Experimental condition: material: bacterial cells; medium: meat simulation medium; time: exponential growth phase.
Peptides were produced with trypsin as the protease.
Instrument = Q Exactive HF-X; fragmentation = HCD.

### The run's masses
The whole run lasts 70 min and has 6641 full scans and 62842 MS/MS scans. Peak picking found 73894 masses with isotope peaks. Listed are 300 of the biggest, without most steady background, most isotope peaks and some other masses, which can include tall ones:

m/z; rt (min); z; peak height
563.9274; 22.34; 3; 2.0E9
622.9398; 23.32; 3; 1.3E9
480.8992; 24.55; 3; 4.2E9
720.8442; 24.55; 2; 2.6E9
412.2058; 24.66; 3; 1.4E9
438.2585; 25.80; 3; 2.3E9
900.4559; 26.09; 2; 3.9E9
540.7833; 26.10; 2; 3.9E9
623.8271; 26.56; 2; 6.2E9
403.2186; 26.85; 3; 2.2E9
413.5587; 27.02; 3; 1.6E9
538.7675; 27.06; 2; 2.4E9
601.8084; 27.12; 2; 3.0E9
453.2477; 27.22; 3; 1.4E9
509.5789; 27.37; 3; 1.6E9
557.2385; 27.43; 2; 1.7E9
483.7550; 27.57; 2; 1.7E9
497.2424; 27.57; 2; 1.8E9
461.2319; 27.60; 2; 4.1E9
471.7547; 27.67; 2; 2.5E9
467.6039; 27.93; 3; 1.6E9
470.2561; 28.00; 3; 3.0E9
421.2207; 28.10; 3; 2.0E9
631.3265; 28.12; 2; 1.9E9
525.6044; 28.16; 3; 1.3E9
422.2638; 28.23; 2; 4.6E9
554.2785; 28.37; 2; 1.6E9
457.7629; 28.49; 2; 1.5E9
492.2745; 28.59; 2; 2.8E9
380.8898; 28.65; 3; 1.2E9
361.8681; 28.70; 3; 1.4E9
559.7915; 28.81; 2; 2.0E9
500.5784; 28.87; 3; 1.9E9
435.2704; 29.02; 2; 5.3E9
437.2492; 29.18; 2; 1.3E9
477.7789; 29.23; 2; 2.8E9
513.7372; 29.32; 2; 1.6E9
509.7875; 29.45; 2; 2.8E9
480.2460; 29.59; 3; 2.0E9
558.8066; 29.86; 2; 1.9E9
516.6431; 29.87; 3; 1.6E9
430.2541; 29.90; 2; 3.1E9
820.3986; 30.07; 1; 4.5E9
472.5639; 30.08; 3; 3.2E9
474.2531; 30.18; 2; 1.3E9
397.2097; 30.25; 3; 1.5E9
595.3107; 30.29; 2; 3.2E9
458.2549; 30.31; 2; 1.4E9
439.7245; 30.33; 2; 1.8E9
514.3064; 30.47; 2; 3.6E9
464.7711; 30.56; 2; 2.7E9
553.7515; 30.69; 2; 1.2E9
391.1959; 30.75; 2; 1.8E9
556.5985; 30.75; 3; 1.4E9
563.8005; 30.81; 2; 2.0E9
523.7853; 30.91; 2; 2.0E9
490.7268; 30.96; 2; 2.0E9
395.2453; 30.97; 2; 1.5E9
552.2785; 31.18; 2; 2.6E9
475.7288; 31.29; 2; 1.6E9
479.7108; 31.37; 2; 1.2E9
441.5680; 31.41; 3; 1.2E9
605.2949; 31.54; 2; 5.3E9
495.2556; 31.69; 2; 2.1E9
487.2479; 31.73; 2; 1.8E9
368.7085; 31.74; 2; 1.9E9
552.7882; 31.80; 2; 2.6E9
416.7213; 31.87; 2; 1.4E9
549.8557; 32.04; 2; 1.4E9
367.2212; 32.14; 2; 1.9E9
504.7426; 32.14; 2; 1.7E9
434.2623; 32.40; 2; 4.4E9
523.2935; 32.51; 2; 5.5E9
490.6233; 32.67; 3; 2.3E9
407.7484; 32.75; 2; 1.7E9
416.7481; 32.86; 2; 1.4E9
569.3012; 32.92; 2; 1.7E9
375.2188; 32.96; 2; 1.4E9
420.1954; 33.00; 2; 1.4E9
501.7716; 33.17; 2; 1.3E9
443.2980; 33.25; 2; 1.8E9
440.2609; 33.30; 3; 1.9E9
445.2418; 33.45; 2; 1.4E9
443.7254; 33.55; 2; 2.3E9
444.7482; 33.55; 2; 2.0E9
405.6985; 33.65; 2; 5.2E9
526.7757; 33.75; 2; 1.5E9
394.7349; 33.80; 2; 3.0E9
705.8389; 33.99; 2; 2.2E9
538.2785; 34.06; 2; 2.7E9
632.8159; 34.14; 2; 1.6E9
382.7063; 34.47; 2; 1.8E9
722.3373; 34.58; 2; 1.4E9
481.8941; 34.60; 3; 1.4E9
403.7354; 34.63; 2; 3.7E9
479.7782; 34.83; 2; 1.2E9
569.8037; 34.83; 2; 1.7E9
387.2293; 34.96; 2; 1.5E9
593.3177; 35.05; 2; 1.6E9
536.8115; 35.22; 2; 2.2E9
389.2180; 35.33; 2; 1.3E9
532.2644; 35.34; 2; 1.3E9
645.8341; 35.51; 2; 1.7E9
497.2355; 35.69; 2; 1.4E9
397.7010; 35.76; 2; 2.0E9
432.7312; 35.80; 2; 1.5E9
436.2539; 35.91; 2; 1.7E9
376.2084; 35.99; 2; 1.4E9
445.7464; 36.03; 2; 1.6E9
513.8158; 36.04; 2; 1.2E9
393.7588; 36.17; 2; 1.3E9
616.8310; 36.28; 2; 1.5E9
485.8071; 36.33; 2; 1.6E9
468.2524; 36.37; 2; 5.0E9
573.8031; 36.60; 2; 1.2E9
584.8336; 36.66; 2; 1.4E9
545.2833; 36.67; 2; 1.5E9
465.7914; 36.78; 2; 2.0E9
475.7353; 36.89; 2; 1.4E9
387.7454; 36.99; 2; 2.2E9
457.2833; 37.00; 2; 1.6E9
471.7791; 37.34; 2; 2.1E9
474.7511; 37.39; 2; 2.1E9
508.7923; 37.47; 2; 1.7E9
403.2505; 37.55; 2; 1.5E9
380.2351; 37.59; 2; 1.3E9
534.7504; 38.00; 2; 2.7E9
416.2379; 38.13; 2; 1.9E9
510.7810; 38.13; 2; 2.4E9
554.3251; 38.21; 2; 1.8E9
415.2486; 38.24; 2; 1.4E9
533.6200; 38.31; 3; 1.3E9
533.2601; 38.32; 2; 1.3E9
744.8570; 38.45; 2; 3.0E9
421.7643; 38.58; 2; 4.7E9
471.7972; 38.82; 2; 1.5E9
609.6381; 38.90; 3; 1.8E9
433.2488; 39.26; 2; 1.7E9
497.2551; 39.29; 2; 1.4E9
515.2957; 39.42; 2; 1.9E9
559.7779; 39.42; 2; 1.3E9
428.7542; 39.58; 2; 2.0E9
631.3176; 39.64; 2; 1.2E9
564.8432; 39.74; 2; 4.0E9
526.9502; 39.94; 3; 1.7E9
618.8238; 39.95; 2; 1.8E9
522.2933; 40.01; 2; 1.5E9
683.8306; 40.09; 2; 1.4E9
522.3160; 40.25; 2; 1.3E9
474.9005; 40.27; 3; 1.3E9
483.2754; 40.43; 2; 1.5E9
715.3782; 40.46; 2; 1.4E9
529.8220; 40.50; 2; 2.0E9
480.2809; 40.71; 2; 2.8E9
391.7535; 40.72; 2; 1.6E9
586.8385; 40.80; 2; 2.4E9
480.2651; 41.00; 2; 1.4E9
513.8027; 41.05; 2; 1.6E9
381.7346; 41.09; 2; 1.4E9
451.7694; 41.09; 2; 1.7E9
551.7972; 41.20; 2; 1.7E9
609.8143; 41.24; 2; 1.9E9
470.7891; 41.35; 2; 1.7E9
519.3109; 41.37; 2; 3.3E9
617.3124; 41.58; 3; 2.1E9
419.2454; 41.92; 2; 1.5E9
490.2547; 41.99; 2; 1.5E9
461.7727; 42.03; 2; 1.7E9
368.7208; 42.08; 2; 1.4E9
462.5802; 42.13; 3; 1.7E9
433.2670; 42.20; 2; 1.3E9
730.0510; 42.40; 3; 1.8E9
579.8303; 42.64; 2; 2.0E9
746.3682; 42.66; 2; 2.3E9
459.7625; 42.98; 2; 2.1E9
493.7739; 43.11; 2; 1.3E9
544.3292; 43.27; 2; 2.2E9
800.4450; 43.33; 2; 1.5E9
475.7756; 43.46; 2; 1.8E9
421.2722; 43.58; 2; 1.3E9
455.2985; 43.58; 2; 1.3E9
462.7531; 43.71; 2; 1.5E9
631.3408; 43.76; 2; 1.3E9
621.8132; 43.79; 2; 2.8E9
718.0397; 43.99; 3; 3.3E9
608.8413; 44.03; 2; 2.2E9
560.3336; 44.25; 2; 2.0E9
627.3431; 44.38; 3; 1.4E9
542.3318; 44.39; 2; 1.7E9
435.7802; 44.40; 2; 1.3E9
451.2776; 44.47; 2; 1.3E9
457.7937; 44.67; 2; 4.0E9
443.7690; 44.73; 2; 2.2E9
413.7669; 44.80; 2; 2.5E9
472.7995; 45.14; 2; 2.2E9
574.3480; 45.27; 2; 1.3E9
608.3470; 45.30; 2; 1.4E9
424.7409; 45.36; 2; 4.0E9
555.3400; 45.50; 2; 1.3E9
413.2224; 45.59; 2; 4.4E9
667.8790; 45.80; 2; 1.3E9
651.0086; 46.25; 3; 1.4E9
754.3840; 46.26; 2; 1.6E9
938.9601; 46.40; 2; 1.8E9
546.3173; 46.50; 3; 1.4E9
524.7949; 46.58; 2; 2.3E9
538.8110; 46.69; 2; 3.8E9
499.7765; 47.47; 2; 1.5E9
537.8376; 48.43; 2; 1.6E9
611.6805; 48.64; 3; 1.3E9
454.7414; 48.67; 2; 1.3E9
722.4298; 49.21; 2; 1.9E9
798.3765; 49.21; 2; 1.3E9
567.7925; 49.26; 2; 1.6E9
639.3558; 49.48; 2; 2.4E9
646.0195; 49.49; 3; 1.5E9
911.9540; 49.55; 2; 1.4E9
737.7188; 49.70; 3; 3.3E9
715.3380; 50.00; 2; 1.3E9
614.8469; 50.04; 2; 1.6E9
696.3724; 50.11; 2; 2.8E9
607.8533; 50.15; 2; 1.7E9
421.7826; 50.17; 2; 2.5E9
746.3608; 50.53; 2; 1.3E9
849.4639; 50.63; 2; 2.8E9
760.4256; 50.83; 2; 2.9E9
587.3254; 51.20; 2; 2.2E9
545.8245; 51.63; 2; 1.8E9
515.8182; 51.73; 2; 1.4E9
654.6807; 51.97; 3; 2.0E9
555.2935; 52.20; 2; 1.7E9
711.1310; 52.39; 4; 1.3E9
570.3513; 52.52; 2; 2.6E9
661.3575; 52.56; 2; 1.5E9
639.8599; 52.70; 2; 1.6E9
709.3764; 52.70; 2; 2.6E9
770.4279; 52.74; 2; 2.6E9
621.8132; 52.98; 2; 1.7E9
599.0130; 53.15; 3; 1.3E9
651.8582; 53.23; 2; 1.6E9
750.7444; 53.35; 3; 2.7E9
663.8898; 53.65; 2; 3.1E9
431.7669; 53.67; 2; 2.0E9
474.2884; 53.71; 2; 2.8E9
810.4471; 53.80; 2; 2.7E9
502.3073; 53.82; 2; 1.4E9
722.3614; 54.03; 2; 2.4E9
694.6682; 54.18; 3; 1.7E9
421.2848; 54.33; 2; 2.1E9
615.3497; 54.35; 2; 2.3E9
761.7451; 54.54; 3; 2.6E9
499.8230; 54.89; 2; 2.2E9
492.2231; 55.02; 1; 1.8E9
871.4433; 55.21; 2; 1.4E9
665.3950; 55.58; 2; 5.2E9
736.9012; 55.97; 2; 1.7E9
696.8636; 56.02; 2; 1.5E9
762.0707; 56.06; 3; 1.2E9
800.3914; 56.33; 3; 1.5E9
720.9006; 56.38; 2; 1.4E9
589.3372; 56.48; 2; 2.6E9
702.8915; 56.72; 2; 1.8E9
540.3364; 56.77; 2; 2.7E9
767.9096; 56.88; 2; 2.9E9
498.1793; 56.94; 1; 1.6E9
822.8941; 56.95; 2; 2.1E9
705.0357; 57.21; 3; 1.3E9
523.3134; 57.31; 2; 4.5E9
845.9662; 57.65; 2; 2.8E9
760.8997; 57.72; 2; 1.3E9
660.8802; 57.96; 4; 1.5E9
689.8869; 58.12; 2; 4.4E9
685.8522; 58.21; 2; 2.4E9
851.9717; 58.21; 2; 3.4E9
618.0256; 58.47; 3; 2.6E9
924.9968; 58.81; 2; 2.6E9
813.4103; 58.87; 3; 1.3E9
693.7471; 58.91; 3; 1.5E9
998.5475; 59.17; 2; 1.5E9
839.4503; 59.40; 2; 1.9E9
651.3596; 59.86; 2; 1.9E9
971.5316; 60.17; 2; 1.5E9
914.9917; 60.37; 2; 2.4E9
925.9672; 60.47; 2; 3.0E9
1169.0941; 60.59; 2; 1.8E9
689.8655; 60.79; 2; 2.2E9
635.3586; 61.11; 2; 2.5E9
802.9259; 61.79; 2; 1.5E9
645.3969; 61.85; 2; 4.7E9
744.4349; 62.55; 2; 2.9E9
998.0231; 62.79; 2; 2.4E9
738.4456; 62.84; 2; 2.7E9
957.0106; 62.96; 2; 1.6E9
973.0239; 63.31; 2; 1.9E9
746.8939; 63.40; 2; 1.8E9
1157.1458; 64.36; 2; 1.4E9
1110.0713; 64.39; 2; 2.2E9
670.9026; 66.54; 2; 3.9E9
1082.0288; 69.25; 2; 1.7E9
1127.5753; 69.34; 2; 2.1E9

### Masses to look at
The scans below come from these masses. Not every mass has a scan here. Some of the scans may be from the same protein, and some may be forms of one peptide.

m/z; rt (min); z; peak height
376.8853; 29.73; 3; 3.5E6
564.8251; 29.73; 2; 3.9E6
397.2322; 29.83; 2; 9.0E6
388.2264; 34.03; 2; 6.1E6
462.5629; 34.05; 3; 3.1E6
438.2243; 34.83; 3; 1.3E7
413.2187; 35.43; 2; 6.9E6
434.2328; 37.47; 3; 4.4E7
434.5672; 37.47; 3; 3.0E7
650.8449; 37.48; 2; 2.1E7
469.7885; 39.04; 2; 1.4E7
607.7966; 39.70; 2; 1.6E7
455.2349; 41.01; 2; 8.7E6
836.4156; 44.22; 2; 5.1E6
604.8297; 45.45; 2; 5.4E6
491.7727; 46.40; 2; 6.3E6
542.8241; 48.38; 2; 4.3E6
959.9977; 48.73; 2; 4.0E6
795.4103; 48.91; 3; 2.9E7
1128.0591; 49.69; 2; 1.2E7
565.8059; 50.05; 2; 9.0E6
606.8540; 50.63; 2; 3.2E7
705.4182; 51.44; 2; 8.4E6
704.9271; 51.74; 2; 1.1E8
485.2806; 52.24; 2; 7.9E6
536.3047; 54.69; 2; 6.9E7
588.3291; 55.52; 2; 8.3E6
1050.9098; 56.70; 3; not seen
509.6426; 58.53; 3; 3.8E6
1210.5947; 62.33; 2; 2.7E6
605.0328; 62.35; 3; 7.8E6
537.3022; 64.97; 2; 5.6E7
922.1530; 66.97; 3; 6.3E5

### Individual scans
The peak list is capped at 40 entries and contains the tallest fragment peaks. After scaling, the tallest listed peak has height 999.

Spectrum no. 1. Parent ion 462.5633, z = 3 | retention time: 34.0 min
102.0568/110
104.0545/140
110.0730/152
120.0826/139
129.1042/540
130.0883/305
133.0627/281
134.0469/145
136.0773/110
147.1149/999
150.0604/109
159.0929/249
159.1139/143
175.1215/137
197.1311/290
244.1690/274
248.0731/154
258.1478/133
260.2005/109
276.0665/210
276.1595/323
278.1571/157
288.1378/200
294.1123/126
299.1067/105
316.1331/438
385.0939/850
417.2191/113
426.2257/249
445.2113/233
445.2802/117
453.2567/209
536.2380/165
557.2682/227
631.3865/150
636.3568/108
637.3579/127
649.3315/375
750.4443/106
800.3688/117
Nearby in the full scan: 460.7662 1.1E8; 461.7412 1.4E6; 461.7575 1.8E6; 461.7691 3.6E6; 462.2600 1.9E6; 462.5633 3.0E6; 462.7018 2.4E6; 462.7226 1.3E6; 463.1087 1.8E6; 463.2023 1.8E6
Fragment assignments:
y1: 175.1215
y3: 426.2257
y4: 557.2682
y6: 800.3688
imm. M: 104.0545
imm. H: 110.0730
imm. W: 159.0929
Suggested sequence: QLNQTGWMHNR with an M+1 precursor
Confidence: 55%

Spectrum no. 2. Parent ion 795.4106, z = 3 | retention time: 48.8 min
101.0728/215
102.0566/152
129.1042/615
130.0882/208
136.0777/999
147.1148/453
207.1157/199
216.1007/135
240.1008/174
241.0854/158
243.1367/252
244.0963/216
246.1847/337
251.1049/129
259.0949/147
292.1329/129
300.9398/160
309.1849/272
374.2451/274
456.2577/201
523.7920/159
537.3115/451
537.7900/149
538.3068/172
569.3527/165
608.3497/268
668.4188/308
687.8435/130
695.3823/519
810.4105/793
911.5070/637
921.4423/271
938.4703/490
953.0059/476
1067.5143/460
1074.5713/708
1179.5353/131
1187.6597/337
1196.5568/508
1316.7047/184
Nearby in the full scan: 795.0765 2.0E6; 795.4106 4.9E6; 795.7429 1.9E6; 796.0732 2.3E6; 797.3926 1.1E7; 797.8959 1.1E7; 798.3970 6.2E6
Fragment assignments:
y1: 147.1148
y2: 246.1847
y3: 374.2451
y4: 537.3115
y5: 608.3497
y6: 695.3823
y7: 810.4105
y8: 938.4703
y9: 1067.5143
y10: 1196.5568
b5: 569.3527
b6: 668.4188
b8: 911.5070
b8 2+: 456.2577
b9: 1074.5713
b9 2+: 537.7900
b10: 1187.6597
b11: 1316.7047
y1-H2O: 129.1042
y1-NH3: 130.0882
y8-NH3: 921.4423
y10-NH3: 1179.5353
QD-CO internal: 216.1007
EE-H2O internal: 241.0854
LE internal: 243.1367
QD internal: 244.0963
EE internal: 259.0949
YQ internal: 292.1329
imm. Q: 101.0728
imm. E: 102.0566
imm. Y: 136.0777
Suggested sequence: KIAQQVQDYLEEQDSAYQVK with an M+1 precursor
Confidence: 99%

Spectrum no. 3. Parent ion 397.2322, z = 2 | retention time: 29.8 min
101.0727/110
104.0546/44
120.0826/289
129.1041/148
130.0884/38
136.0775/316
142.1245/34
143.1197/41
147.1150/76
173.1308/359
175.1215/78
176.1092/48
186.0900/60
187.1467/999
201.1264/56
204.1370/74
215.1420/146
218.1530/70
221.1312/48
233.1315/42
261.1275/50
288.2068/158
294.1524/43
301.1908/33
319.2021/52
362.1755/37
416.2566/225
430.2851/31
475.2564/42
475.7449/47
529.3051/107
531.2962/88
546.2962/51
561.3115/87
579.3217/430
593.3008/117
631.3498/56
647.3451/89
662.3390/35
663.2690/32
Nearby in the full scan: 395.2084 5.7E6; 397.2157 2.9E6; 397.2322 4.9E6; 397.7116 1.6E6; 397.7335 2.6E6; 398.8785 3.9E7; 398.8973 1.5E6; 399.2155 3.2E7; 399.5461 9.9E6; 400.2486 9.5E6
Fragment assignments:
y1: 147.1150
y2: 218.1530
y3: 319.2021
y4: 416.2566
y5: 579.3217
b2: 215.1420
b4: 475.2564
b6: 647.3451
y1-H2O: 129.1041
y1-NH3: 130.0884
y2-NH3: 201.1264
y3-H2O: 301.1908
y5-H2O: 561.3115
a2: 187.1467
YP-CO internal: 233.1315
YP internal: 261.1275
YPT internal: 362.1755
imm. Y: 136.0775
Suggested sequence: TIYPTAK
Confidence: 99%

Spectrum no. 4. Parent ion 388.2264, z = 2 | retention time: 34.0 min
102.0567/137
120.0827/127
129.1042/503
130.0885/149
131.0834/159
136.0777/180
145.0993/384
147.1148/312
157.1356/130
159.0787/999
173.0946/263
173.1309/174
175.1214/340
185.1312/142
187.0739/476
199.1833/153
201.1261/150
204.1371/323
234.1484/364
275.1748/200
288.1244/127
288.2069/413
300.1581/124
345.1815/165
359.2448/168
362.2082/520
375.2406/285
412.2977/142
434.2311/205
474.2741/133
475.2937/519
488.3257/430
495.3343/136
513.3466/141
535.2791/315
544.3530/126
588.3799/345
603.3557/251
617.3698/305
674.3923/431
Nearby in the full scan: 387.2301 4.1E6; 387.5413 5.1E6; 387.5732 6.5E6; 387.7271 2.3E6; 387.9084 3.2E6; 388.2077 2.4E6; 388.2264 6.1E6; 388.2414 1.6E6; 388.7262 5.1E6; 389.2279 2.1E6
Fragment assignments:
y1: 175.1214
y2: 288.2069
y3: 375.2406
y4: 488.3257
y5: 617.3698
y6: 674.3923
b2: 159.0787
b3: 288.1244
a2: 131.0834
imm. E: 102.0567
Suggested sequence: TGELSIR
Confidence: 95%
Another precursor seems to contribute: DALLSAGK/2 at m/z 387.72, with y1 147.1148, b2 187.0739, y2 204.1371, y3 275.1748, b3 300.1581, y4 362.2082, y5 475.2937, y6 588.3799

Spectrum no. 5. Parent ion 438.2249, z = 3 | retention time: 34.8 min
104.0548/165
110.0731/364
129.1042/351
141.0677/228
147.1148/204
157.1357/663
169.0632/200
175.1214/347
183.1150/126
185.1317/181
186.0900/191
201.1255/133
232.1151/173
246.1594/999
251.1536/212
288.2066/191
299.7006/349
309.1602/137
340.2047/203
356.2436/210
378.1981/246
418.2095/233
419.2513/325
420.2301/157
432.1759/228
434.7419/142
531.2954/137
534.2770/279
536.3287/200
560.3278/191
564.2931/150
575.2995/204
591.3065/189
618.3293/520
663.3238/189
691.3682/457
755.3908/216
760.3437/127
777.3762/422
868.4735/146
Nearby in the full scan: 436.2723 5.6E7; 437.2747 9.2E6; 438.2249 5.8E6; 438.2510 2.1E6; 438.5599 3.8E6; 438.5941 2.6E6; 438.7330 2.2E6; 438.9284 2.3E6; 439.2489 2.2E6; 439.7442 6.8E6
Fragment assignments:
y1: 175.1214
y2: 246.1594
y4: 418.2095
y5: 531.2954
y6: 618.3293
y7: 755.3908
y7 2+: 378.1981
y8: 868.4735
y8 2+: 434.7419
y10 2+: 564.2931
b2: 186.0900
b2-NH3: 169.0632
imm. H: 110.0731
Suggested sequence: ANC(cam)VLHSIGDAR
Confidence: 99%

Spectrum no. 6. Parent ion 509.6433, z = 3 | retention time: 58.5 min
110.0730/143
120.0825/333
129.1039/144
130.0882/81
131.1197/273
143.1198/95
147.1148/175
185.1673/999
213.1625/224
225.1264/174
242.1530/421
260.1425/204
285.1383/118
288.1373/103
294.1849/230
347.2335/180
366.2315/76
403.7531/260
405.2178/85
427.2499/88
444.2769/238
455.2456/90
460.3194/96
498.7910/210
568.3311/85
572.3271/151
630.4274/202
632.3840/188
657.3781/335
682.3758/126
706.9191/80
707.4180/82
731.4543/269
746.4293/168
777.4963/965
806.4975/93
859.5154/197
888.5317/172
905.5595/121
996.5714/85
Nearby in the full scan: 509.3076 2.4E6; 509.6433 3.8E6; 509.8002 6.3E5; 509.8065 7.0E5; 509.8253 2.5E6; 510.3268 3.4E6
Fragment assignments:
y1: 147.1148
y2: 294.1849
y5: 632.3840
y6: 746.4293
y7: 859.5154
y8: 996.5714
y8 2+: 498.7910
y9 2+: 572.3271
y11 2+: 657.3781
y12 2+: 706.9191
b2: 213.1625
y1-H2O: 129.1039
y1-NH3: 130.0882
y3-NH3: 405.2178
a2: 185.1673
LQ internal: 242.1530
FH internal: 285.1383
GIFH internal: 455.2456
imm. H: 110.0730
imm. F: 120.0825
y12 2+ M+1: 707.4180
Suggested sequence: LVGIFHLNPLQFK with an M+1 precursor
Confidence: 99%

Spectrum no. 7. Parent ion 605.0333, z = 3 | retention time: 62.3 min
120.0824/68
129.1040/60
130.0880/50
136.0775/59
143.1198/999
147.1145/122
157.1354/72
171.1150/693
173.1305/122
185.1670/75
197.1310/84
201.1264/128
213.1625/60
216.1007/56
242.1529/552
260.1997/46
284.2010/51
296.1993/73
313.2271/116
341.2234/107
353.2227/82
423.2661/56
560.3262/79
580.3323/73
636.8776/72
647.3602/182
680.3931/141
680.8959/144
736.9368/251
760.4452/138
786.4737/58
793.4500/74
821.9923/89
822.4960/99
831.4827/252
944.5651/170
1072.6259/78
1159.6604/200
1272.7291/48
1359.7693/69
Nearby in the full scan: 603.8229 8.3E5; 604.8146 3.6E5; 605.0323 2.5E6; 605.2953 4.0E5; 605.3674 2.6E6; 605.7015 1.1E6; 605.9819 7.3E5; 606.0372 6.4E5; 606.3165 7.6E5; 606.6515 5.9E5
Fragment assignments:
y1: 147.1145
y2: 260.1997
y3: 423.2661
y4: 560.3262
y5: 647.3602
y6: 760.4452
y7: 831.4827
y8: 944.5651
y9: 1072.6259
y10: 1159.6604
y10 2+: 580.3323
y11 2+: 636.8776
y12: 1359.7693
y12 2+: 680.3931
y13 2+: 736.9368
y14 2+: 786.4737
y15 2+: 821.9923
b2: 171.1150
b3: 242.1529
b4: 341.2234
y1-H2O: 129.1040
y1-NH3: 130.0880
a2: 143.1198
a4: 313.2271
LS-CO internal: 173.1305
VL-CO internal: 185.1670
LS internal: 201.1264
VL internal: 213.1625
SQ internal: 216.1007
LAV internal: 284.2010
imm. Y: 136.0775
y12 2+ M+1: 680.8959
y15 2+ M+1: 822.4960
Suggested sequence: GLAVLSLSQLALSHYIK
Confidence: 99%

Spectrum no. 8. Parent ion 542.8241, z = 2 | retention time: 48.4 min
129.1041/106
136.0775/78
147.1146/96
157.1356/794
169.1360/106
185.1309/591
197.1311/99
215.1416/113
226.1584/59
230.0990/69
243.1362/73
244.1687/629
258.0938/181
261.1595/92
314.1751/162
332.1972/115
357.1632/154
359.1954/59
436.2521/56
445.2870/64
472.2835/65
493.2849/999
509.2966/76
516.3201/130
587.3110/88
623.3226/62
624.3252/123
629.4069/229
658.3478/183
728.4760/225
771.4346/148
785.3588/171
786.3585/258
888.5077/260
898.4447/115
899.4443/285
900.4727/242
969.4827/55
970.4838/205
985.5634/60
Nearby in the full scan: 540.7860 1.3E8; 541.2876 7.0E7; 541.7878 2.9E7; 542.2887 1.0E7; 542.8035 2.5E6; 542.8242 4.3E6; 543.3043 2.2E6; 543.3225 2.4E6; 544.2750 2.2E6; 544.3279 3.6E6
Fragment assignments:
y1: 147.1146
y3: 261.1595
y4: 332.1972
y5: 445.2870
y6: 516.3201
y7: 629.4069
y8: 728.4760
y9: 888.5077
y10: 985.5634
y10 2+: 493.2849
b2: 197.1311
b3: 357.1632
y1-H2O: 129.1041
a2: 169.1360
Suggested sequence: VPC(cam)VLAIAGGK
Confidence: 90%
Another precursor seems to contribute: ALELADIDPK/2 at m/z 542.81, with b2 185.1309, y2 244.1687, b3 314.1751, y3 359.1954, y4 472.2835, y5 587.3110, y6 658.3478, y7 771.4346, y8 900.4727

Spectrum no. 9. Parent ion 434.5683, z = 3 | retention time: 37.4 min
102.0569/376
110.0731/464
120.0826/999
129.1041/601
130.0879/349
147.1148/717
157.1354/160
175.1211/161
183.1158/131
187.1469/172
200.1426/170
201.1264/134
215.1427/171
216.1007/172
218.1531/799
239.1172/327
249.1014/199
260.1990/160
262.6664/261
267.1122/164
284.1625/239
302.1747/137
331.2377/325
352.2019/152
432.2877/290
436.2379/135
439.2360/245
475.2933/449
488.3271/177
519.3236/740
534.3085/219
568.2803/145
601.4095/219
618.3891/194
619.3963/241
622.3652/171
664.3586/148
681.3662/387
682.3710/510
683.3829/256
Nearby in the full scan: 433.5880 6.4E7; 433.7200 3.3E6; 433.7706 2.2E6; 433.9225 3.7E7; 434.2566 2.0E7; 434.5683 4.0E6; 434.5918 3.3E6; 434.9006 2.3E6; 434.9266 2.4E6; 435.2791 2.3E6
Fragment assignments:
y1: 147.1148
y2: 260.1990
y4: 475.2933
y5: 622.3652
b5: 436.2379
y1-H2O: 129.1041
y1-NH3: 130.0879
imm. E: 102.0569
imm. H: 110.0731
imm. F: 120.0826
Suggested sequence: GGAHLENFSQIK with an M+1 precursor
Confidence: 90%

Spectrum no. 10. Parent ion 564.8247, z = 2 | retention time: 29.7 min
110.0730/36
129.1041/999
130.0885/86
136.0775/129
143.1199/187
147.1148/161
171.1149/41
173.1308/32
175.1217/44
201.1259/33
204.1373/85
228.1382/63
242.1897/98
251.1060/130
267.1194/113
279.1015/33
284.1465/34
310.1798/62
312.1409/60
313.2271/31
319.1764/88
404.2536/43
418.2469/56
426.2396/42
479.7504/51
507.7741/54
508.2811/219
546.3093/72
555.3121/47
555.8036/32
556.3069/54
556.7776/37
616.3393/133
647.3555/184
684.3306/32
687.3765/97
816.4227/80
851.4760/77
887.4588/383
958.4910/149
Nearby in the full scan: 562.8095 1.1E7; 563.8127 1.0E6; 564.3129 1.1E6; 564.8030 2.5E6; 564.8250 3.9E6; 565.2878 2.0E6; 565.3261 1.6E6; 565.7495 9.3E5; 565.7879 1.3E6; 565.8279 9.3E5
Fragment assignments:
y1: 147.1148
y2: 204.1373
y4: 404.2536
y6: 616.3393
y7: 687.3765
y8: 816.4227
y9: 887.4588
y10 2+: 508.2811
b2: 242.1897
b3: 313.2271
y1-H2O: 129.1041
y1-NH3: 130.0885
prec-NH3 2+: 556.3069
Suggested sequence: IKAEAPDSIGK
Confidence: 99%

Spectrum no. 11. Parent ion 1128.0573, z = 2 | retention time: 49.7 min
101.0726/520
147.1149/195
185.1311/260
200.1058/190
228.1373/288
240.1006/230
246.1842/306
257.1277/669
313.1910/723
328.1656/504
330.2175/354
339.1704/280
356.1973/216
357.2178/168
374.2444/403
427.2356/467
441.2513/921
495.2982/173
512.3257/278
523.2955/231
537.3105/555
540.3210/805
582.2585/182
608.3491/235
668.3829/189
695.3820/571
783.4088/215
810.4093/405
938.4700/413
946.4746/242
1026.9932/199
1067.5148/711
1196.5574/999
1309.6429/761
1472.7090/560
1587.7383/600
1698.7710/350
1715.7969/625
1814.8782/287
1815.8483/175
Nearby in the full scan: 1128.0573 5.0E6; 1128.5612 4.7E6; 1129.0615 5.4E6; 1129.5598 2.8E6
Fragment assignments:
y1: 147.1149
y2: 246.1842
y3: 374.2444
y4: 537.3105
y5: 608.3491
y6: 695.3820
y7: 810.4093
y8: 938.4700
y9: 1067.5148
y10: 1196.5574
y11: 1309.6429
y12: 1472.7090
y13: 1587.7383
y14: 1715.7969
y15: 1814.8782
b2: 185.1311
b3: 313.1910
b4: 441.2513
b5: 540.3210
b6: 668.3829
b7: 783.4088
b8: 946.4746
y3-NH3: 357.2178
y14-NH3: 1698.7710
y17-H2O 2+: 1026.9932
b5-NH3: 523.2955
a5: 512.3257
AQ internal: 200.1058
QV internal: 228.1373
QQ internal: 257.1277
AQQ internal: 328.1656
QQV internal: 356.1973
AQQV internal: 427.2356
imm. Q: 101.0726
Suggested sequence: IAQQVQDYLEEQDSAYQVK
Confidence: 99%

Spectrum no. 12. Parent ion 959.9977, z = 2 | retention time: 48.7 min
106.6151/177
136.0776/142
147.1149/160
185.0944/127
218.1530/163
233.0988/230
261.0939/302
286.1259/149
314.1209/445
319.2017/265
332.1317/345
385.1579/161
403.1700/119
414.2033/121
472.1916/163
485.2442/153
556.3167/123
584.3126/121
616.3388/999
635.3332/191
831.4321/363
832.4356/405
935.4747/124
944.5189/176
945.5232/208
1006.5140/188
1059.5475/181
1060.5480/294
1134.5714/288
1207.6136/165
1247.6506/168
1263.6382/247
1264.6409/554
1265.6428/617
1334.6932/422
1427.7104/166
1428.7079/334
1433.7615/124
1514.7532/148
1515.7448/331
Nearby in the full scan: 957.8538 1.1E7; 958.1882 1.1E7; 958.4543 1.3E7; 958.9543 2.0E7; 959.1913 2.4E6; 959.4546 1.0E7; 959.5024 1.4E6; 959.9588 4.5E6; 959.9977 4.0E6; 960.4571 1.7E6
Fragment assignments:
y1: 147.1149
y2: 218.1530
y6: 635.3332
y9: 935.4747
y10: 1006.5140
y11: 1134.5714
y12: 1247.6506
y13: 1334.6932
y14: 1433.7615
b5: 414.2033
b6: 485.2442
b7: 584.3126
a7: 556.3167
Suggested sequence: GGLGEAVSIQANSVSAQMAK with an M+1 precursor
Confidence: 90%

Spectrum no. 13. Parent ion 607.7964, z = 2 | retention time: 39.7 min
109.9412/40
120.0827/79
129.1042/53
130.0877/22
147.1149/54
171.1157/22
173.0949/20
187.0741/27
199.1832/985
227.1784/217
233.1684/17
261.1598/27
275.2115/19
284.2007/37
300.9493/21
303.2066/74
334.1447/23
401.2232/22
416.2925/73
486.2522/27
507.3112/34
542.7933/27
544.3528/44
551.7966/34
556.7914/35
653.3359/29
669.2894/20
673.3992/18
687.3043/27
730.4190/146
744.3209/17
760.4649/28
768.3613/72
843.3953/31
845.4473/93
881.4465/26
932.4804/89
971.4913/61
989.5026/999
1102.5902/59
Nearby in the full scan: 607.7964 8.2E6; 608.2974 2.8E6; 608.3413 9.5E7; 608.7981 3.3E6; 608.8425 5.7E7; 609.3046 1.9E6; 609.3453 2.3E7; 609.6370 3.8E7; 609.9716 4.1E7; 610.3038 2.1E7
Fragment assignments:
y1: 147.1149
y2: 261.1598
y5: 653.3359
y6: 768.3613
y7: 881.4465
b2: 187.0741
b3: 334.1447
y1-H2O: 129.1042
y1-NH3: 130.0877
imm. F: 120.0827
Suggested sequence: EGFIDTYQNK
Confidence: 90%
Another precursor seems to contribute: LIGSDGEQLGVK/2 at m/z 608.34, with b2 227.1784, b3 284.2007, y3 303.2066, y4 416.2925, y5 544.3528, y6 673.3992, y7 730.4190, y8 845.4473, y9 932.4804, y10 989.5026, y11 1102.5902

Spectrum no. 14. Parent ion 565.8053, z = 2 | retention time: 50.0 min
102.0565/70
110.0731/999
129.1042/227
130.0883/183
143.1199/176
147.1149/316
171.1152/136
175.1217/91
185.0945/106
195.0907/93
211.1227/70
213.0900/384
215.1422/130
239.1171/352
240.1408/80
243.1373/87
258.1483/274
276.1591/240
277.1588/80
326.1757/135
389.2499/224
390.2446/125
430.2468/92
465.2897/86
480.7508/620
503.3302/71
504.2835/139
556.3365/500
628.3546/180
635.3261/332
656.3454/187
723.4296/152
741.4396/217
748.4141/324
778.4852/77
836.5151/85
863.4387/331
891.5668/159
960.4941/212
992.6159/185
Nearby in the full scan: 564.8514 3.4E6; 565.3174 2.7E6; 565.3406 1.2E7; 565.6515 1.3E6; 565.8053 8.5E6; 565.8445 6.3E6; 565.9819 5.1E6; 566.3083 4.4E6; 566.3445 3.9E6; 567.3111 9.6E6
Fragment assignments:
y1: 175.1217
y4: 504.2835
y5: 635.3261
y6: 748.4141
y7: 863.4387
y8: 960.4941
y8 2+: 480.7508
b2: 171.1152
a2: 143.1199
PDI internal: 326.1757
Suggested sequence: VAPDIMDTLR
Confidence: 99%

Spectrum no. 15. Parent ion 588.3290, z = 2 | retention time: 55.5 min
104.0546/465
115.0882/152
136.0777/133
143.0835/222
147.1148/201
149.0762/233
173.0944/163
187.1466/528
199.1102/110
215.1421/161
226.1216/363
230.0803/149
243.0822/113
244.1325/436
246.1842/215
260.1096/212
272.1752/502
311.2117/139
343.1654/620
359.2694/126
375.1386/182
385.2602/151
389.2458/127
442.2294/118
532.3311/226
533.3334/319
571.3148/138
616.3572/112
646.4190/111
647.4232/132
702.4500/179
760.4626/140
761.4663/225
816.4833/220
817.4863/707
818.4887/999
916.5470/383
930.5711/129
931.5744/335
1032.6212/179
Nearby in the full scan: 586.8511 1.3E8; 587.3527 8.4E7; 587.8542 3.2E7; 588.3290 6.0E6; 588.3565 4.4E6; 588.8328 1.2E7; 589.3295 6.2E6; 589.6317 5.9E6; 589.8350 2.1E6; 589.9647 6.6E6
Fragment assignments:
y1: 147.1148
y3: 389.2458
y6: 702.4500
y8: 916.5470
b2: 260.1096
b3: 375.1386
b2-NH3: 243.0822
imm. M: 104.0546
Suggested sequence: MQDVLSIIEK
Confidence: 99%

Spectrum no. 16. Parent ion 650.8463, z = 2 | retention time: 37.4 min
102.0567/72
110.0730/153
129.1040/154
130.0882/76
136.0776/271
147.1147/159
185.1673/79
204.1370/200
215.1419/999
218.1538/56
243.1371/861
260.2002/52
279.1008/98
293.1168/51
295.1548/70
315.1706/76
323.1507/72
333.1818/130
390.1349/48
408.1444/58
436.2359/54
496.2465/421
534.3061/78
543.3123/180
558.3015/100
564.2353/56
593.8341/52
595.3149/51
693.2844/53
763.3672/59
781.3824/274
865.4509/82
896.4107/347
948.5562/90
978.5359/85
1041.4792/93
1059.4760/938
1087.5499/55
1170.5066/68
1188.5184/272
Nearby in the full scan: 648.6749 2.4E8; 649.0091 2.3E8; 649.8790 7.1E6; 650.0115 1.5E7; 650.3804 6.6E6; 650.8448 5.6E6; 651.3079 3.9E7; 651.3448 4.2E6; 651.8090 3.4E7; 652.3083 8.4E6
Fragment assignments:
y1: 147.1147
y2: 260.2002
y7: 865.4509
y8: 978.5359
y9 2+: 558.3015
b4: 323.1507
b5: 436.2359
b10: 1041.4792
y1-H2O: 129.1040
y1-NH3: 130.0882
a4: 295.1548
imm. E: 102.0567
imm. H: 110.0730
Suggested sequence: GGAHLENFSQIK
Confidence: 90%
Another precursor seems to contribute: IEYDEGVYEGK/2 at m/z 651.31, with y2 204.1370, b2 243.1371, y3 333.1818, y4 496.2465, y5 595.3149, y7 781.3824, y8 896.4107, y9 1059.4760, y10 1188.5184

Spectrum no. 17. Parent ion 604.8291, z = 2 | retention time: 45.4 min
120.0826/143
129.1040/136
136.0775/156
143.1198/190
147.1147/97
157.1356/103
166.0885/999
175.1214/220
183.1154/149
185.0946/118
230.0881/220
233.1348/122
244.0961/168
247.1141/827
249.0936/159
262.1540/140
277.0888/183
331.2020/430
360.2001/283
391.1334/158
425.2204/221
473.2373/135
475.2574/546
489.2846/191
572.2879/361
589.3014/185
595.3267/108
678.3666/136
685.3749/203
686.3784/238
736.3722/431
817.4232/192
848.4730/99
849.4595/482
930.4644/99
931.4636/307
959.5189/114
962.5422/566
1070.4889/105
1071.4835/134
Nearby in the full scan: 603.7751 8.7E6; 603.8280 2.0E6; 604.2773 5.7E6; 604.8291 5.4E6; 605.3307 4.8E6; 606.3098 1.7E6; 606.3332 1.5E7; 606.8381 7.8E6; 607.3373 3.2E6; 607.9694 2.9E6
Fragment assignments:
y1: 147.1147
y5: 475.2574
y6: 589.3014
y7: 736.3722
y8: 849.4595
y9: 962.5422
b2: 247.1141
b3: 360.2001
y1-H2O: 129.1040
b2-CH4SO: 183.1154
imm. F: 120.0826
Suggested sequence: VM(ox)IIFNPSSGK
Confidence: 99%
Another precursor seems to contribute: M(ox)ENMLFYSR/2 at m/z 603.78, with y1 175.1214, y2 262.1540, b2 277.0888, b3 391.1334, y3 425.2204, y4 572.2879, y5 685.3749, y7 930.4644

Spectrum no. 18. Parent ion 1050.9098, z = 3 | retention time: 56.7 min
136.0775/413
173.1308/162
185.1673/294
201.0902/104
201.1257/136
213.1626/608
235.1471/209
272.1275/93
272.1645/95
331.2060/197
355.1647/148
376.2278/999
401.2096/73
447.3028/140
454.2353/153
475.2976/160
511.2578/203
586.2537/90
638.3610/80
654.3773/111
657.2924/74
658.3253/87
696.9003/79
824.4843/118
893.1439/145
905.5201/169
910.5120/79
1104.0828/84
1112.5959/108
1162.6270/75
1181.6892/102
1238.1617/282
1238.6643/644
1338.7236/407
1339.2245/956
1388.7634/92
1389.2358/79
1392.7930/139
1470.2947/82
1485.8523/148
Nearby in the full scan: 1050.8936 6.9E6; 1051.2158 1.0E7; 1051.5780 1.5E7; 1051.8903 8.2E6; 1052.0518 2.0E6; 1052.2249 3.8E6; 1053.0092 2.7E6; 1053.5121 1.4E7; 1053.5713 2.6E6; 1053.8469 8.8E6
Fragment assignments:
y5: 638.3610
y8: 905.5201
y10: 1162.6270
y13: 1485.8523
b2: 213.1626
b3: 376.2278
b4: 475.2976
b8-H2O: 910.5120
a2: 185.1673
a4: 447.3028
PEQ internal: 355.1647
VPEQ internal: 454.2353
imm. Y: 136.0775
Suggested sequence: VLYVPEQVSEETYKPLLQEPAVYNTLK
Confidence: 90%

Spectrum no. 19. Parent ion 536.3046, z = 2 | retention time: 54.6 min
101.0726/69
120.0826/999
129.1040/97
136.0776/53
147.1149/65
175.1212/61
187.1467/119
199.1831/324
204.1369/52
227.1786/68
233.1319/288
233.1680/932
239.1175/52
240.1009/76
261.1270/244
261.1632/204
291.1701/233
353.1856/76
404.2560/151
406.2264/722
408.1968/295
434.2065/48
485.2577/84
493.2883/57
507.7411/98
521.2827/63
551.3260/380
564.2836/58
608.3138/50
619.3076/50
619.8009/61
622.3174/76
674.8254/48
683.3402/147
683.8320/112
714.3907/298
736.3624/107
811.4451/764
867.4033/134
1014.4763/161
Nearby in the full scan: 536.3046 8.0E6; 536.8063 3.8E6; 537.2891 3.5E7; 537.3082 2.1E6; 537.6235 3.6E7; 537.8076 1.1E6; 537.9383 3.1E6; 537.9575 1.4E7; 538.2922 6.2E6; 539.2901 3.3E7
Fragment assignments:
y1: 147.1149
y2: 204.1369
y3: 291.1701
y4: 404.2560
y5: 551.3260
y6: 714.3907
y7: 811.4451
y7 2+: 406.2264
b2: 261.1632
b4: 521.2827
y1-H2O: 129.1040
a2: 233.1680
a4: 493.2883
PY-CO internal: 233.1319
PY internal: 261.1270
PYF internal: 408.1968
PYFIS internal: 608.3138
imm. F: 120.0826
imm. Y: 136.0776
Suggested sequence: FLPYFISGK
Confidence: 99%
Another precursor seems to contribute: LIQQLFMNHYFR/3 at m/z 537.29, with y1 175.1212, b2 227.1786, y3 485.2577, y4 622.3174, y5 736.3624, y6 867.4033, y7 1014.4763

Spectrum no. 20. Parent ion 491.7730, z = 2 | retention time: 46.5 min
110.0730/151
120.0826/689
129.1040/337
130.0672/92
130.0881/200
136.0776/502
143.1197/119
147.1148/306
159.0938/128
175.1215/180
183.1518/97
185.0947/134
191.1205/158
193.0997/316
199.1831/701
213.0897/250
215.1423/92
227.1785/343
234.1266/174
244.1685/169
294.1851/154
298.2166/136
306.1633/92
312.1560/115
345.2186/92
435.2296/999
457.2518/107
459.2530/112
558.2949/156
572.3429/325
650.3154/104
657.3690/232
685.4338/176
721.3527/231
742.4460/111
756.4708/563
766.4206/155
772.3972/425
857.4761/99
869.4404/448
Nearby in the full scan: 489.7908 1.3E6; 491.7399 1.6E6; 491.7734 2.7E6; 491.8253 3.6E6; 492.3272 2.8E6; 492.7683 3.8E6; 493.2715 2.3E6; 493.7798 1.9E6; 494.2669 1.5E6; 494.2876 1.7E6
Fragment assignments:
y1: 147.1148
y2: 294.1851
y3: 457.2518
y4: 558.2949
y5: 657.3690
y6: 772.3972
y7 2+: 435.2296
y1-H2O: 129.1040
y1-NH3: 130.0881
a2: 183.1518
PD-CO internal: 185.0947
PD internal: 213.0897
imm. F: 120.0826
imm. Y: 136.0776
Suggested sequence: IPDVTYFK
Confidence: 99%

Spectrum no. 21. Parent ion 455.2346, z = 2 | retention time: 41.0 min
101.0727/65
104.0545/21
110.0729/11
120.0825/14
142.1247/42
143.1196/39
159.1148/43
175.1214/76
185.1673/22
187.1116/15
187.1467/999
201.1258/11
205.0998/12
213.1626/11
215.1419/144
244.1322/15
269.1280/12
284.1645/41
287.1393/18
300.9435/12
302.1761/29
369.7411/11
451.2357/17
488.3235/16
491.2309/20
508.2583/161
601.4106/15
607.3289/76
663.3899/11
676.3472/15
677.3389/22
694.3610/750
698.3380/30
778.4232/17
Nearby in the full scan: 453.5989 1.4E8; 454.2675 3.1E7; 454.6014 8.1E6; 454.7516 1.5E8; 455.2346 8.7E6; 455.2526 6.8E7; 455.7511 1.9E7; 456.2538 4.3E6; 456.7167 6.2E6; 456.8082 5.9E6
Fragment assignments:
y5: 663.3899
y6: 778.4232
imm. M: 104.0545
imm. F: 120.0825
Suggested sequence: MDFQQLK
Confidence: 90%

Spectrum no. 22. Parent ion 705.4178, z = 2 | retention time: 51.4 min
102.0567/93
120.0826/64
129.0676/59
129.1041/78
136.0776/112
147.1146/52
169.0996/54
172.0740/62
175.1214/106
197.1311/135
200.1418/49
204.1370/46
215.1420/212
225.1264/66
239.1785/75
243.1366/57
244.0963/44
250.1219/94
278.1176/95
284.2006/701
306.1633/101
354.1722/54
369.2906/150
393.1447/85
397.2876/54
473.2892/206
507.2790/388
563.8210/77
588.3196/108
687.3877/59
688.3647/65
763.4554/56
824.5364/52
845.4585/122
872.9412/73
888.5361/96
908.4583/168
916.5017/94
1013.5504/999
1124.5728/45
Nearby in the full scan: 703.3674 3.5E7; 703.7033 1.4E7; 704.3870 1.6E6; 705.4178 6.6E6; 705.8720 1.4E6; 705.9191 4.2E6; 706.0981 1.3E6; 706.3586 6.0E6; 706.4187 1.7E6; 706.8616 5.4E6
Fragment assignments:
y1: 175.1214
y4: 473.2892
y5: 588.3196
y6: 687.3877
y8: 845.4585
y9: 916.5017
y10: 1013.5504
y10 2+: 507.2790
y11 2+: 563.8210
b3: 284.2006
b4: 397.2876
a4: 369.2906
AG internal: 129.0676
PA internal: 169.0996
Suggested sequence: LGIIPAGTVN(deam)NLAR
Confidence: 98%

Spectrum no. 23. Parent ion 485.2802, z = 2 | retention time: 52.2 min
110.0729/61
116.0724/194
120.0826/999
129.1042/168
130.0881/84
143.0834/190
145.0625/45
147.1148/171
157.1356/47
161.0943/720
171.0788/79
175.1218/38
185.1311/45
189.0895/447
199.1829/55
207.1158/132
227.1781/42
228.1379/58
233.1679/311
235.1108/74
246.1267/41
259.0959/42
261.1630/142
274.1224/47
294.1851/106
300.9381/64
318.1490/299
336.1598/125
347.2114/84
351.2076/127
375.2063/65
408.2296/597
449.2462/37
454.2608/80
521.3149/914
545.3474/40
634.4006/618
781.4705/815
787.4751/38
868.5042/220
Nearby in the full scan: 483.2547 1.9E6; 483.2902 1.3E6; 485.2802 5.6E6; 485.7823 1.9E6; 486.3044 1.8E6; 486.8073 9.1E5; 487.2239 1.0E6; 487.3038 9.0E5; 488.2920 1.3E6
Fragment assignments:
y1: 147.1148
y2: 294.1851
y3: 351.2076
y4: 408.2296
y5: 521.3149
y5 2+: 261.1630
y6: 634.4006
y7: 781.4705
y8: 868.5042
b2: 189.0895
b3: 336.1598
b4: 449.2462
y1-H2O: 129.1042
y1-NH3: 130.0881
b2-H2O: 171.0788
b3-H2O: 318.1490
a2: 161.0943
II-CO internal: 199.1829
SF-CO internal: 207.1158
II internal: 227.1781
IGG internal: 228.1379
SF internal: 235.1108
IGGF internal: 375.2063
imm. F: 120.0826
Suggested sequence: TSFIIGGFK
Confidence: 99%

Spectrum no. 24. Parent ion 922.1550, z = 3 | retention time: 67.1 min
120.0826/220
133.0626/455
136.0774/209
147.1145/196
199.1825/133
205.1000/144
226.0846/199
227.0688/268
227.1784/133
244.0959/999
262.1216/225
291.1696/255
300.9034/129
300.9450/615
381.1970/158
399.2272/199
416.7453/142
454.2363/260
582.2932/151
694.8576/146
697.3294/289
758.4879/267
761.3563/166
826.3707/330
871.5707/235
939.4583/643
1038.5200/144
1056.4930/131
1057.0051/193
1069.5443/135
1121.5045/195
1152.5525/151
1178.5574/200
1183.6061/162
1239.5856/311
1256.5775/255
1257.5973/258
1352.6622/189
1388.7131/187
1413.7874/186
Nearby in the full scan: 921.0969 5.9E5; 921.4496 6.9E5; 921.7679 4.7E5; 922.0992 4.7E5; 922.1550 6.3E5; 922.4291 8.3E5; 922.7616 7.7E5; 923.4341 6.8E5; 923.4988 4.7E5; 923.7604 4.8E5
Fragment assignments: no assignments
Suggested sequence: no peptide assigned

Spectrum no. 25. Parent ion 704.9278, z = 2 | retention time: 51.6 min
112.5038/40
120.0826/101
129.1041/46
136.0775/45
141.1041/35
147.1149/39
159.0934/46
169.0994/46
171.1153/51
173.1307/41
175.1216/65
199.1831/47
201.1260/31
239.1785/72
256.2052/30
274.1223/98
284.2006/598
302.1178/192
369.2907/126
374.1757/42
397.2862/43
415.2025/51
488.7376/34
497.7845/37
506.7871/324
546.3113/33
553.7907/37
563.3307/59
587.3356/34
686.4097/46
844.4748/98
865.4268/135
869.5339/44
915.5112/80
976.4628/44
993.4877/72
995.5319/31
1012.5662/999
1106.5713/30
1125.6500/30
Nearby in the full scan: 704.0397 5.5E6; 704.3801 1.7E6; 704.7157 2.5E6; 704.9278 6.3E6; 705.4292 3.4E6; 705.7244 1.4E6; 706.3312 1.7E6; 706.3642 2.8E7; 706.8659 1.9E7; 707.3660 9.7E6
Relative to scan 22, the neutral mass is about 0.98 Da lighter. Recurring here: that scan's b3, b4 and y1. Shifted by that mass: that scan's y5 to 587.3356, y6 to 686.4097, y8 to 844.4748, y9 to 915.5112, y10 to 1012.5662.
Fragment assignments:
y1: 175.1216
y5: 587.3356
y6: 686.4097
y8: 844.4748
y9: 915.5112
y10: 1012.5662
y10 2+: 506.7871
y11: 1125.6500
y11 2+: 563.3307
b2: 171.1153
b3: 284.2006
b4: 397.2862
y10-NH3: 995.5319
y10-H2O 2+: 497.7845
a3: 256.2052
a4: 369.2907
PA-CO internal: 141.1041
PA internal: 169.0994
TV-CO internal: 173.1307
TV internal: 201.1260
Suggested sequence: LGIIPAGTVNNLAR
Confidence: 99%

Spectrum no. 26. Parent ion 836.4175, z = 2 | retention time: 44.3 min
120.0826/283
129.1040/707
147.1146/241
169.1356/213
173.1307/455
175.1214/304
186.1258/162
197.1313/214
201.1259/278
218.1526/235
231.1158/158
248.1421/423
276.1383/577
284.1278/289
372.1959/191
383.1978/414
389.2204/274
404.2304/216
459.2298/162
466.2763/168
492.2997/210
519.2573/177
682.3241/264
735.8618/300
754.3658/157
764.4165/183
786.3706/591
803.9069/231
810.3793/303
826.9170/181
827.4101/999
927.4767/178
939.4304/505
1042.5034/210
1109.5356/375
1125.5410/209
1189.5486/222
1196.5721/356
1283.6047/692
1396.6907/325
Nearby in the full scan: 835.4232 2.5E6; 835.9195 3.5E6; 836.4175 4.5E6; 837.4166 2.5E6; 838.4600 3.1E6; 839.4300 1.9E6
Fragment assignments:
y1: 175.1214
y3: 404.2304
y4: 519.2573
y5: 682.3241
y6: 810.3793
y7: 939.4304
y9: 1109.5356
y10: 1196.5721
y11: 1283.6047
y12: 1396.6907
b2: 276.1383
b3: 389.2204
b3-NH3: 372.1959
b4-NH3: 459.2298
a2: 248.1421
prec-H2O 2+: 827.4101
IS-CO internal: 173.1307
IS internal: 201.1259
imm. F: 120.0826
Suggested sequence: QFISSGIEQYDQTR
Confidence: 99%

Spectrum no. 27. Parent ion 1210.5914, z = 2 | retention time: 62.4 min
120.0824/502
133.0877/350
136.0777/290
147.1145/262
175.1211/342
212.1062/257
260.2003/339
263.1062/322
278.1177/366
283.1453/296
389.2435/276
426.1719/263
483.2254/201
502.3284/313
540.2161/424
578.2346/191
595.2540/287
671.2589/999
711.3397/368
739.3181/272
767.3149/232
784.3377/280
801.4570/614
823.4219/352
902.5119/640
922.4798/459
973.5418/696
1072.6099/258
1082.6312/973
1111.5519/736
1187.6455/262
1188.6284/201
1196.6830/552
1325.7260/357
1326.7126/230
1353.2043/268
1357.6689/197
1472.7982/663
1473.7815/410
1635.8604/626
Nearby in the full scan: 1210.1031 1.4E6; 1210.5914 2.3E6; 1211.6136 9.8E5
Fragment assignments:
y1: 147.1145
y2: 260.2003
y3: 389.2435
y4: 502.3284
y9: 1082.6312
y10: 1196.6830
y11: 1325.7260
y12: 1472.7982
y13: 1635.8604
b2: 263.1062
b3: 426.1719
b4: 540.2161
b5: 671.2589
b6: 784.3377
b6-NH3: 767.3149
NP internal: 212.1062
YN internal: 278.1177
imm. F: 120.0824
imm. Y: 136.0777
Suggested sequence: DFYNMIYFENPQQQVLEIK with an M+1 precursor
Confidence: 90%

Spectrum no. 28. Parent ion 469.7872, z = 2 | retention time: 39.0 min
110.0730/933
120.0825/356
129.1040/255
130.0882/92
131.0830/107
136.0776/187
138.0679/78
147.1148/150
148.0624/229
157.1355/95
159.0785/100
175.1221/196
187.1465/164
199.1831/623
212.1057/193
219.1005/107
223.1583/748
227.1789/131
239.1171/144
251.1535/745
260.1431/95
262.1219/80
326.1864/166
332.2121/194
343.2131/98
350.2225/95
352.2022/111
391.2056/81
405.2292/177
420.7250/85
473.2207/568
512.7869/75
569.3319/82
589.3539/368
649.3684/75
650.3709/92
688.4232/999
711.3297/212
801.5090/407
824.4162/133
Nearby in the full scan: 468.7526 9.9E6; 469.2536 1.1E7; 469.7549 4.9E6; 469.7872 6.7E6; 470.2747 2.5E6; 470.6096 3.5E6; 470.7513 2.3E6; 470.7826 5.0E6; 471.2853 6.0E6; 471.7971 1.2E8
Fragment assignments:
y1: 175.1221
y3: 343.2131
y5: 589.3539
y6: 688.4232
y7: 801.5090
b2: 251.1535
b3: 350.2225
y3-NH3: 326.1864
b3-H2O: 332.2121
a2: 223.1583
imm. H: 110.0730
imm. F: 120.0825
Suggested sequence: HLVFVPAR
Confidence: 99%

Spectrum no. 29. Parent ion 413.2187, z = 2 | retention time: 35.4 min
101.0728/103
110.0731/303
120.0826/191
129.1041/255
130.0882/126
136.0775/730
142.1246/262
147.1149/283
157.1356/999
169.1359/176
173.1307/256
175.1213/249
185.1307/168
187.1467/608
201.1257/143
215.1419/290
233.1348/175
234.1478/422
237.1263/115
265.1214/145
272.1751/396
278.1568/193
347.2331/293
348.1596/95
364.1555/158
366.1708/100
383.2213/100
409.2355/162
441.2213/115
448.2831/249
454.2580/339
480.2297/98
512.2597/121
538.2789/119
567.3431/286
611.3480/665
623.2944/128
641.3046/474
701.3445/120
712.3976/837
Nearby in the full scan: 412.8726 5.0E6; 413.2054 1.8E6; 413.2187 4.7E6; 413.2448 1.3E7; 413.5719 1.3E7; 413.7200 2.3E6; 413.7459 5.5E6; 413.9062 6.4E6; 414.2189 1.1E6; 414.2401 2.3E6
Fragment assignments:
y1: 147.1149
y2: 278.1568
y3: 441.2213
y4: 512.2597
y5: 641.3046
b2: 185.1307
y1-H2O: 129.1041
y1-NH3: 130.0882
y5-H2O: 623.2944
a2: 157.1356
EAY internal: 364.1555
imm. Y: 136.0775
Suggested sequence: AIEAYMK
Confidence: 99%
Another precursor seems to contribute: ITYTLSK/2 at m/z 413.24, with b2 215.1419, y2 234.1478, y3 347.2331, y4 448.2831, y5 611.3480, y6 712.3976

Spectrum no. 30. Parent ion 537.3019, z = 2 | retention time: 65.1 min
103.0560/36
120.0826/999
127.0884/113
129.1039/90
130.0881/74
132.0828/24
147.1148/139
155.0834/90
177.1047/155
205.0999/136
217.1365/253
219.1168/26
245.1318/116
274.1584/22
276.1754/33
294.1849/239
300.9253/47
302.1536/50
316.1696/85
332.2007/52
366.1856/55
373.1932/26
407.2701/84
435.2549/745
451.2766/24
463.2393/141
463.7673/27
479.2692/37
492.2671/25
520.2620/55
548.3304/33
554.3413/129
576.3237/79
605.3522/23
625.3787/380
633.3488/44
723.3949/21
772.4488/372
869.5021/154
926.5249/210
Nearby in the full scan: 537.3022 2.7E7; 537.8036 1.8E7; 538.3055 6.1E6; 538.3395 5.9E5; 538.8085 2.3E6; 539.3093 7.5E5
Fragment assignments:
y1: 147.1148
y2: 294.1849
y3: 407.2701
y4: 554.3413
y5: 625.3787
y6: 772.4488
y7: 869.5021
y7 2+: 435.2549
y8: 926.5249
y8 2+: 463.7673
b2: 205.0999
b3: 302.1536
b5: 520.2620
y1-H2O: 129.1039
y1-NH3: 130.0881
y2-H2O: 276.1754
a2: 177.1047
a3: 274.1584
a5: 492.2671
GP-CO internal: 127.0884
GP internal: 155.0834
PF-CO internal: 217.1365
FA internal: 219.1168
PF internal: 245.1318
PFA internal: 316.1696
AFI internal: 332.2007
FAF internal: 366.1856
GPFA internal: 373.1932
PFAF internal: 463.2393
FAFI internal: 479.2692
PFAFI internal: 576.3237
PFAFIF internal: 723.3949
imm. F: 120.0826
Suggested sequence: FGPFAFIFK
Confidence: 99%

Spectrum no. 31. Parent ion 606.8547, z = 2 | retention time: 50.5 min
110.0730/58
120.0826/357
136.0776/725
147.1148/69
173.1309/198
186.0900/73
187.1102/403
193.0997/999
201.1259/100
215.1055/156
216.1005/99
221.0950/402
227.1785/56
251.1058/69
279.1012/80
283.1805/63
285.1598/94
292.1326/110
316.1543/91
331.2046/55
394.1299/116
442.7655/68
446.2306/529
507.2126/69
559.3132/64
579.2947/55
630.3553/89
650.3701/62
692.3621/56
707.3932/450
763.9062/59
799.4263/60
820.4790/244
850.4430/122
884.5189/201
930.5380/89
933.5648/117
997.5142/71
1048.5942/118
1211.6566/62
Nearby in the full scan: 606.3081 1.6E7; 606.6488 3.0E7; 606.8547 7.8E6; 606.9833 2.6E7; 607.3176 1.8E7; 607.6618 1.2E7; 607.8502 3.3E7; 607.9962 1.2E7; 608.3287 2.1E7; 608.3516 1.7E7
Fragment assignments:
y1: 147.1148
y8: 884.5189
y8 2+: 442.7655
b3: 216.1005
Suggested sequence: GASIPIDGIIEK
Confidence: 90%

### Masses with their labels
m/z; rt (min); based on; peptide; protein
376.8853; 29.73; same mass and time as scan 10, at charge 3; IKAEAPDSIGK; Deoxyribodipyrimidine photo-lyase (A0AAW9JUL3)
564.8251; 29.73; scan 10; IKAEAPDSIGK; Deoxyribodipyrimidine photo-lyase (A0AAW9JUL3)
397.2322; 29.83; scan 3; TIYPTAK; Helix-turn-helix domain-containing protein (A0AAW9K7L0)
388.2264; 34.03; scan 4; TGELSIR; Deoxyribodipyrimidine photo-lyase (A0AAW9JUL3)
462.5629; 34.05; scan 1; QLNQTGWMHNR with an M+1 precursor (uncertain); Deoxyribodipyrimidine photo-lyase (A0AAW9JUL3), if the peptide is right
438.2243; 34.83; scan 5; ANC(cam)VLHSIGDAR; Sugar-binding domain-containing protein (A0AAW9JPX4)
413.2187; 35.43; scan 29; AIEAYMK; Sugar-binding domain-containing protein (A0AAW9JPX4)
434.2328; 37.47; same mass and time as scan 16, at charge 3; GGAHLENFSQIK; Heavy metal translocating P-type ATPase (A0AAW9K223)
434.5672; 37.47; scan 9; GGAHLENFSQIK with an M+1 precursor; Heavy metal translocating P-type ATPase (A0AAW9K223)
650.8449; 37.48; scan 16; GGAHLENFSQIK; Heavy metal translocating P-type ATPase (A0AAW9K223)
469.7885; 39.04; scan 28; HLVFVPAR; Sugar-binding domain-containing protein (A0AAW9JPX4)
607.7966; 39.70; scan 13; EGFIDTYQNK; Heavy metal translocating P-type ATPase (A0AAW9K223)
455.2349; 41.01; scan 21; MDFQQLK; Helix-turn-helix domain-containing protein (A0AAW9K7L0)
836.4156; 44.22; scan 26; QFISSGIEQYDQTR; Deoxyribodipyrimidine photo-lyase (A0AAW9JUL3)
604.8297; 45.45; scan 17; VM(ox)IIFNPSSGK; Diacylglycerol kinase family lipid kinase (A0AAW9K314)
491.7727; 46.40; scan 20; IPDVTYFK; Diacylglycerol kinase family lipid kinase (A0AAW9K314)
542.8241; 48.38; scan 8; VPC(cam)VLAIAGGK; Sugar-binding domain-containing protein (A0AAW9JPX4)
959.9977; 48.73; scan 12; GGLGEAVSIQANSVSAQMAK with an M+1 precursor; Sugar-binding domain-containing protein (A0AAW9JPX4)
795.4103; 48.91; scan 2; KIAQQVQDYLEEQDSAYQVK with an M+1 precursor; Diacylglycerol kinase family lipid kinase (A0AAW9K314)
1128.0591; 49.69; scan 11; IAQQVQDYLEEQDSAYQVK; Diacylglycerol kinase family lipid kinase (A0AAW9K314)
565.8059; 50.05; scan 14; VAPDIMDTLR; Sugar-binding domain-containing protein (A0AAW9JPX4)
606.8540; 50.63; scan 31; GASIPIDGIIEK; Heavy metal translocating P-type ATPase (A0AAW9K223)
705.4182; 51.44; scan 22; LGIIPAGTVN(deam)NLAR; Diacylglycerol kinase family lipid kinase (A0AAW9K314)
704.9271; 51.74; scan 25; LGIIPAGTVNNLAR; Diacylglycerol kinase family lipid kinase (A0AAW9K314)
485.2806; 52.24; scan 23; TSFIIGGFK; Heavy metal translocating P-type ATPase (A0AAW9K223)
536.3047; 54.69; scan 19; FLPYFISGK; Diacylglycerol kinase family lipid kinase (A0AAW9K314)
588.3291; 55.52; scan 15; MQDVLSIIEK; Sugar-binding domain-containing protein (A0AAW9JPX4)
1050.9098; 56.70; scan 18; VLYVPEQVSEETYKPLLQEPAVYNTLK; Sugar-binding domain-containing protein (A0AAW9JPX4)
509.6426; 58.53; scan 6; LVGIFHLNPLQFK with an M+1 precursor; Deoxyribodipyrimidine photo-lyase (A0AAW9JUL3)
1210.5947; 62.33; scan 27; DFYNMIYFENPQQQVLEIK with an M+1 precursor; Deoxyribodipyrimidine photo-lyase (A0AAW9JUL3)
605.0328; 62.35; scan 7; GLAVLSLSQLALSHYIK; Helix-turn-helix domain-containing protein (A0AAW9K7L0)
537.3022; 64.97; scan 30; FGPFAFIFK; Diacylglycerol kinase family lipid kinase (A0AAW9K314)
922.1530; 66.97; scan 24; unassigned; -

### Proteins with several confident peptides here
- Scans 2, 11, 17, 19, 20, 22, 25 and 30: 7 peptides of Diacylglycerol kinase family lipid kinase (RAK27_05590, A0AAW9K314). These scans cover residues 5-15, 20-39, 89-102, 159-167, 237-245 and 249-256 of its 297 residues.
- Scans 3, 7 and 21: 3 peptides of Helix-turn-helix domain-containing protein (RAK27_12105, A0AAW9K7L0). These scans cover residues 1-14 and 193-209 of its 288 residues.
- Scans 4, 6, 10, 26 and 27: 5 peptides of Deoxyribodipyrimidine photo-lyase (RAK27_11530, A0AAW9JUL3). These scans cover residues 34-46, 217-230, 247-253, 259-269 and 280-298 of its 475 residues. Scan 1 may belong here too.
- Scans 5, 8, 12, 14, 15, 18, 28 and 29: 8 peptides of Sugar-binding domain-containing protein (RAK27_08495, A0AAW9JPX4). These scans cover residues 1-20, 170-197, 205-231, 236-247, 300-310 and 315-321 of its 345 residues.
- Scans 9, 13, 16, 23 and 31: 4 peptides of Heavy metal translocating P-type ATPase (RAK27_01785, A0AAW9K223). These scans cover residues 41-49, 53-62, 150-161 and 304-315 of its 648 residues.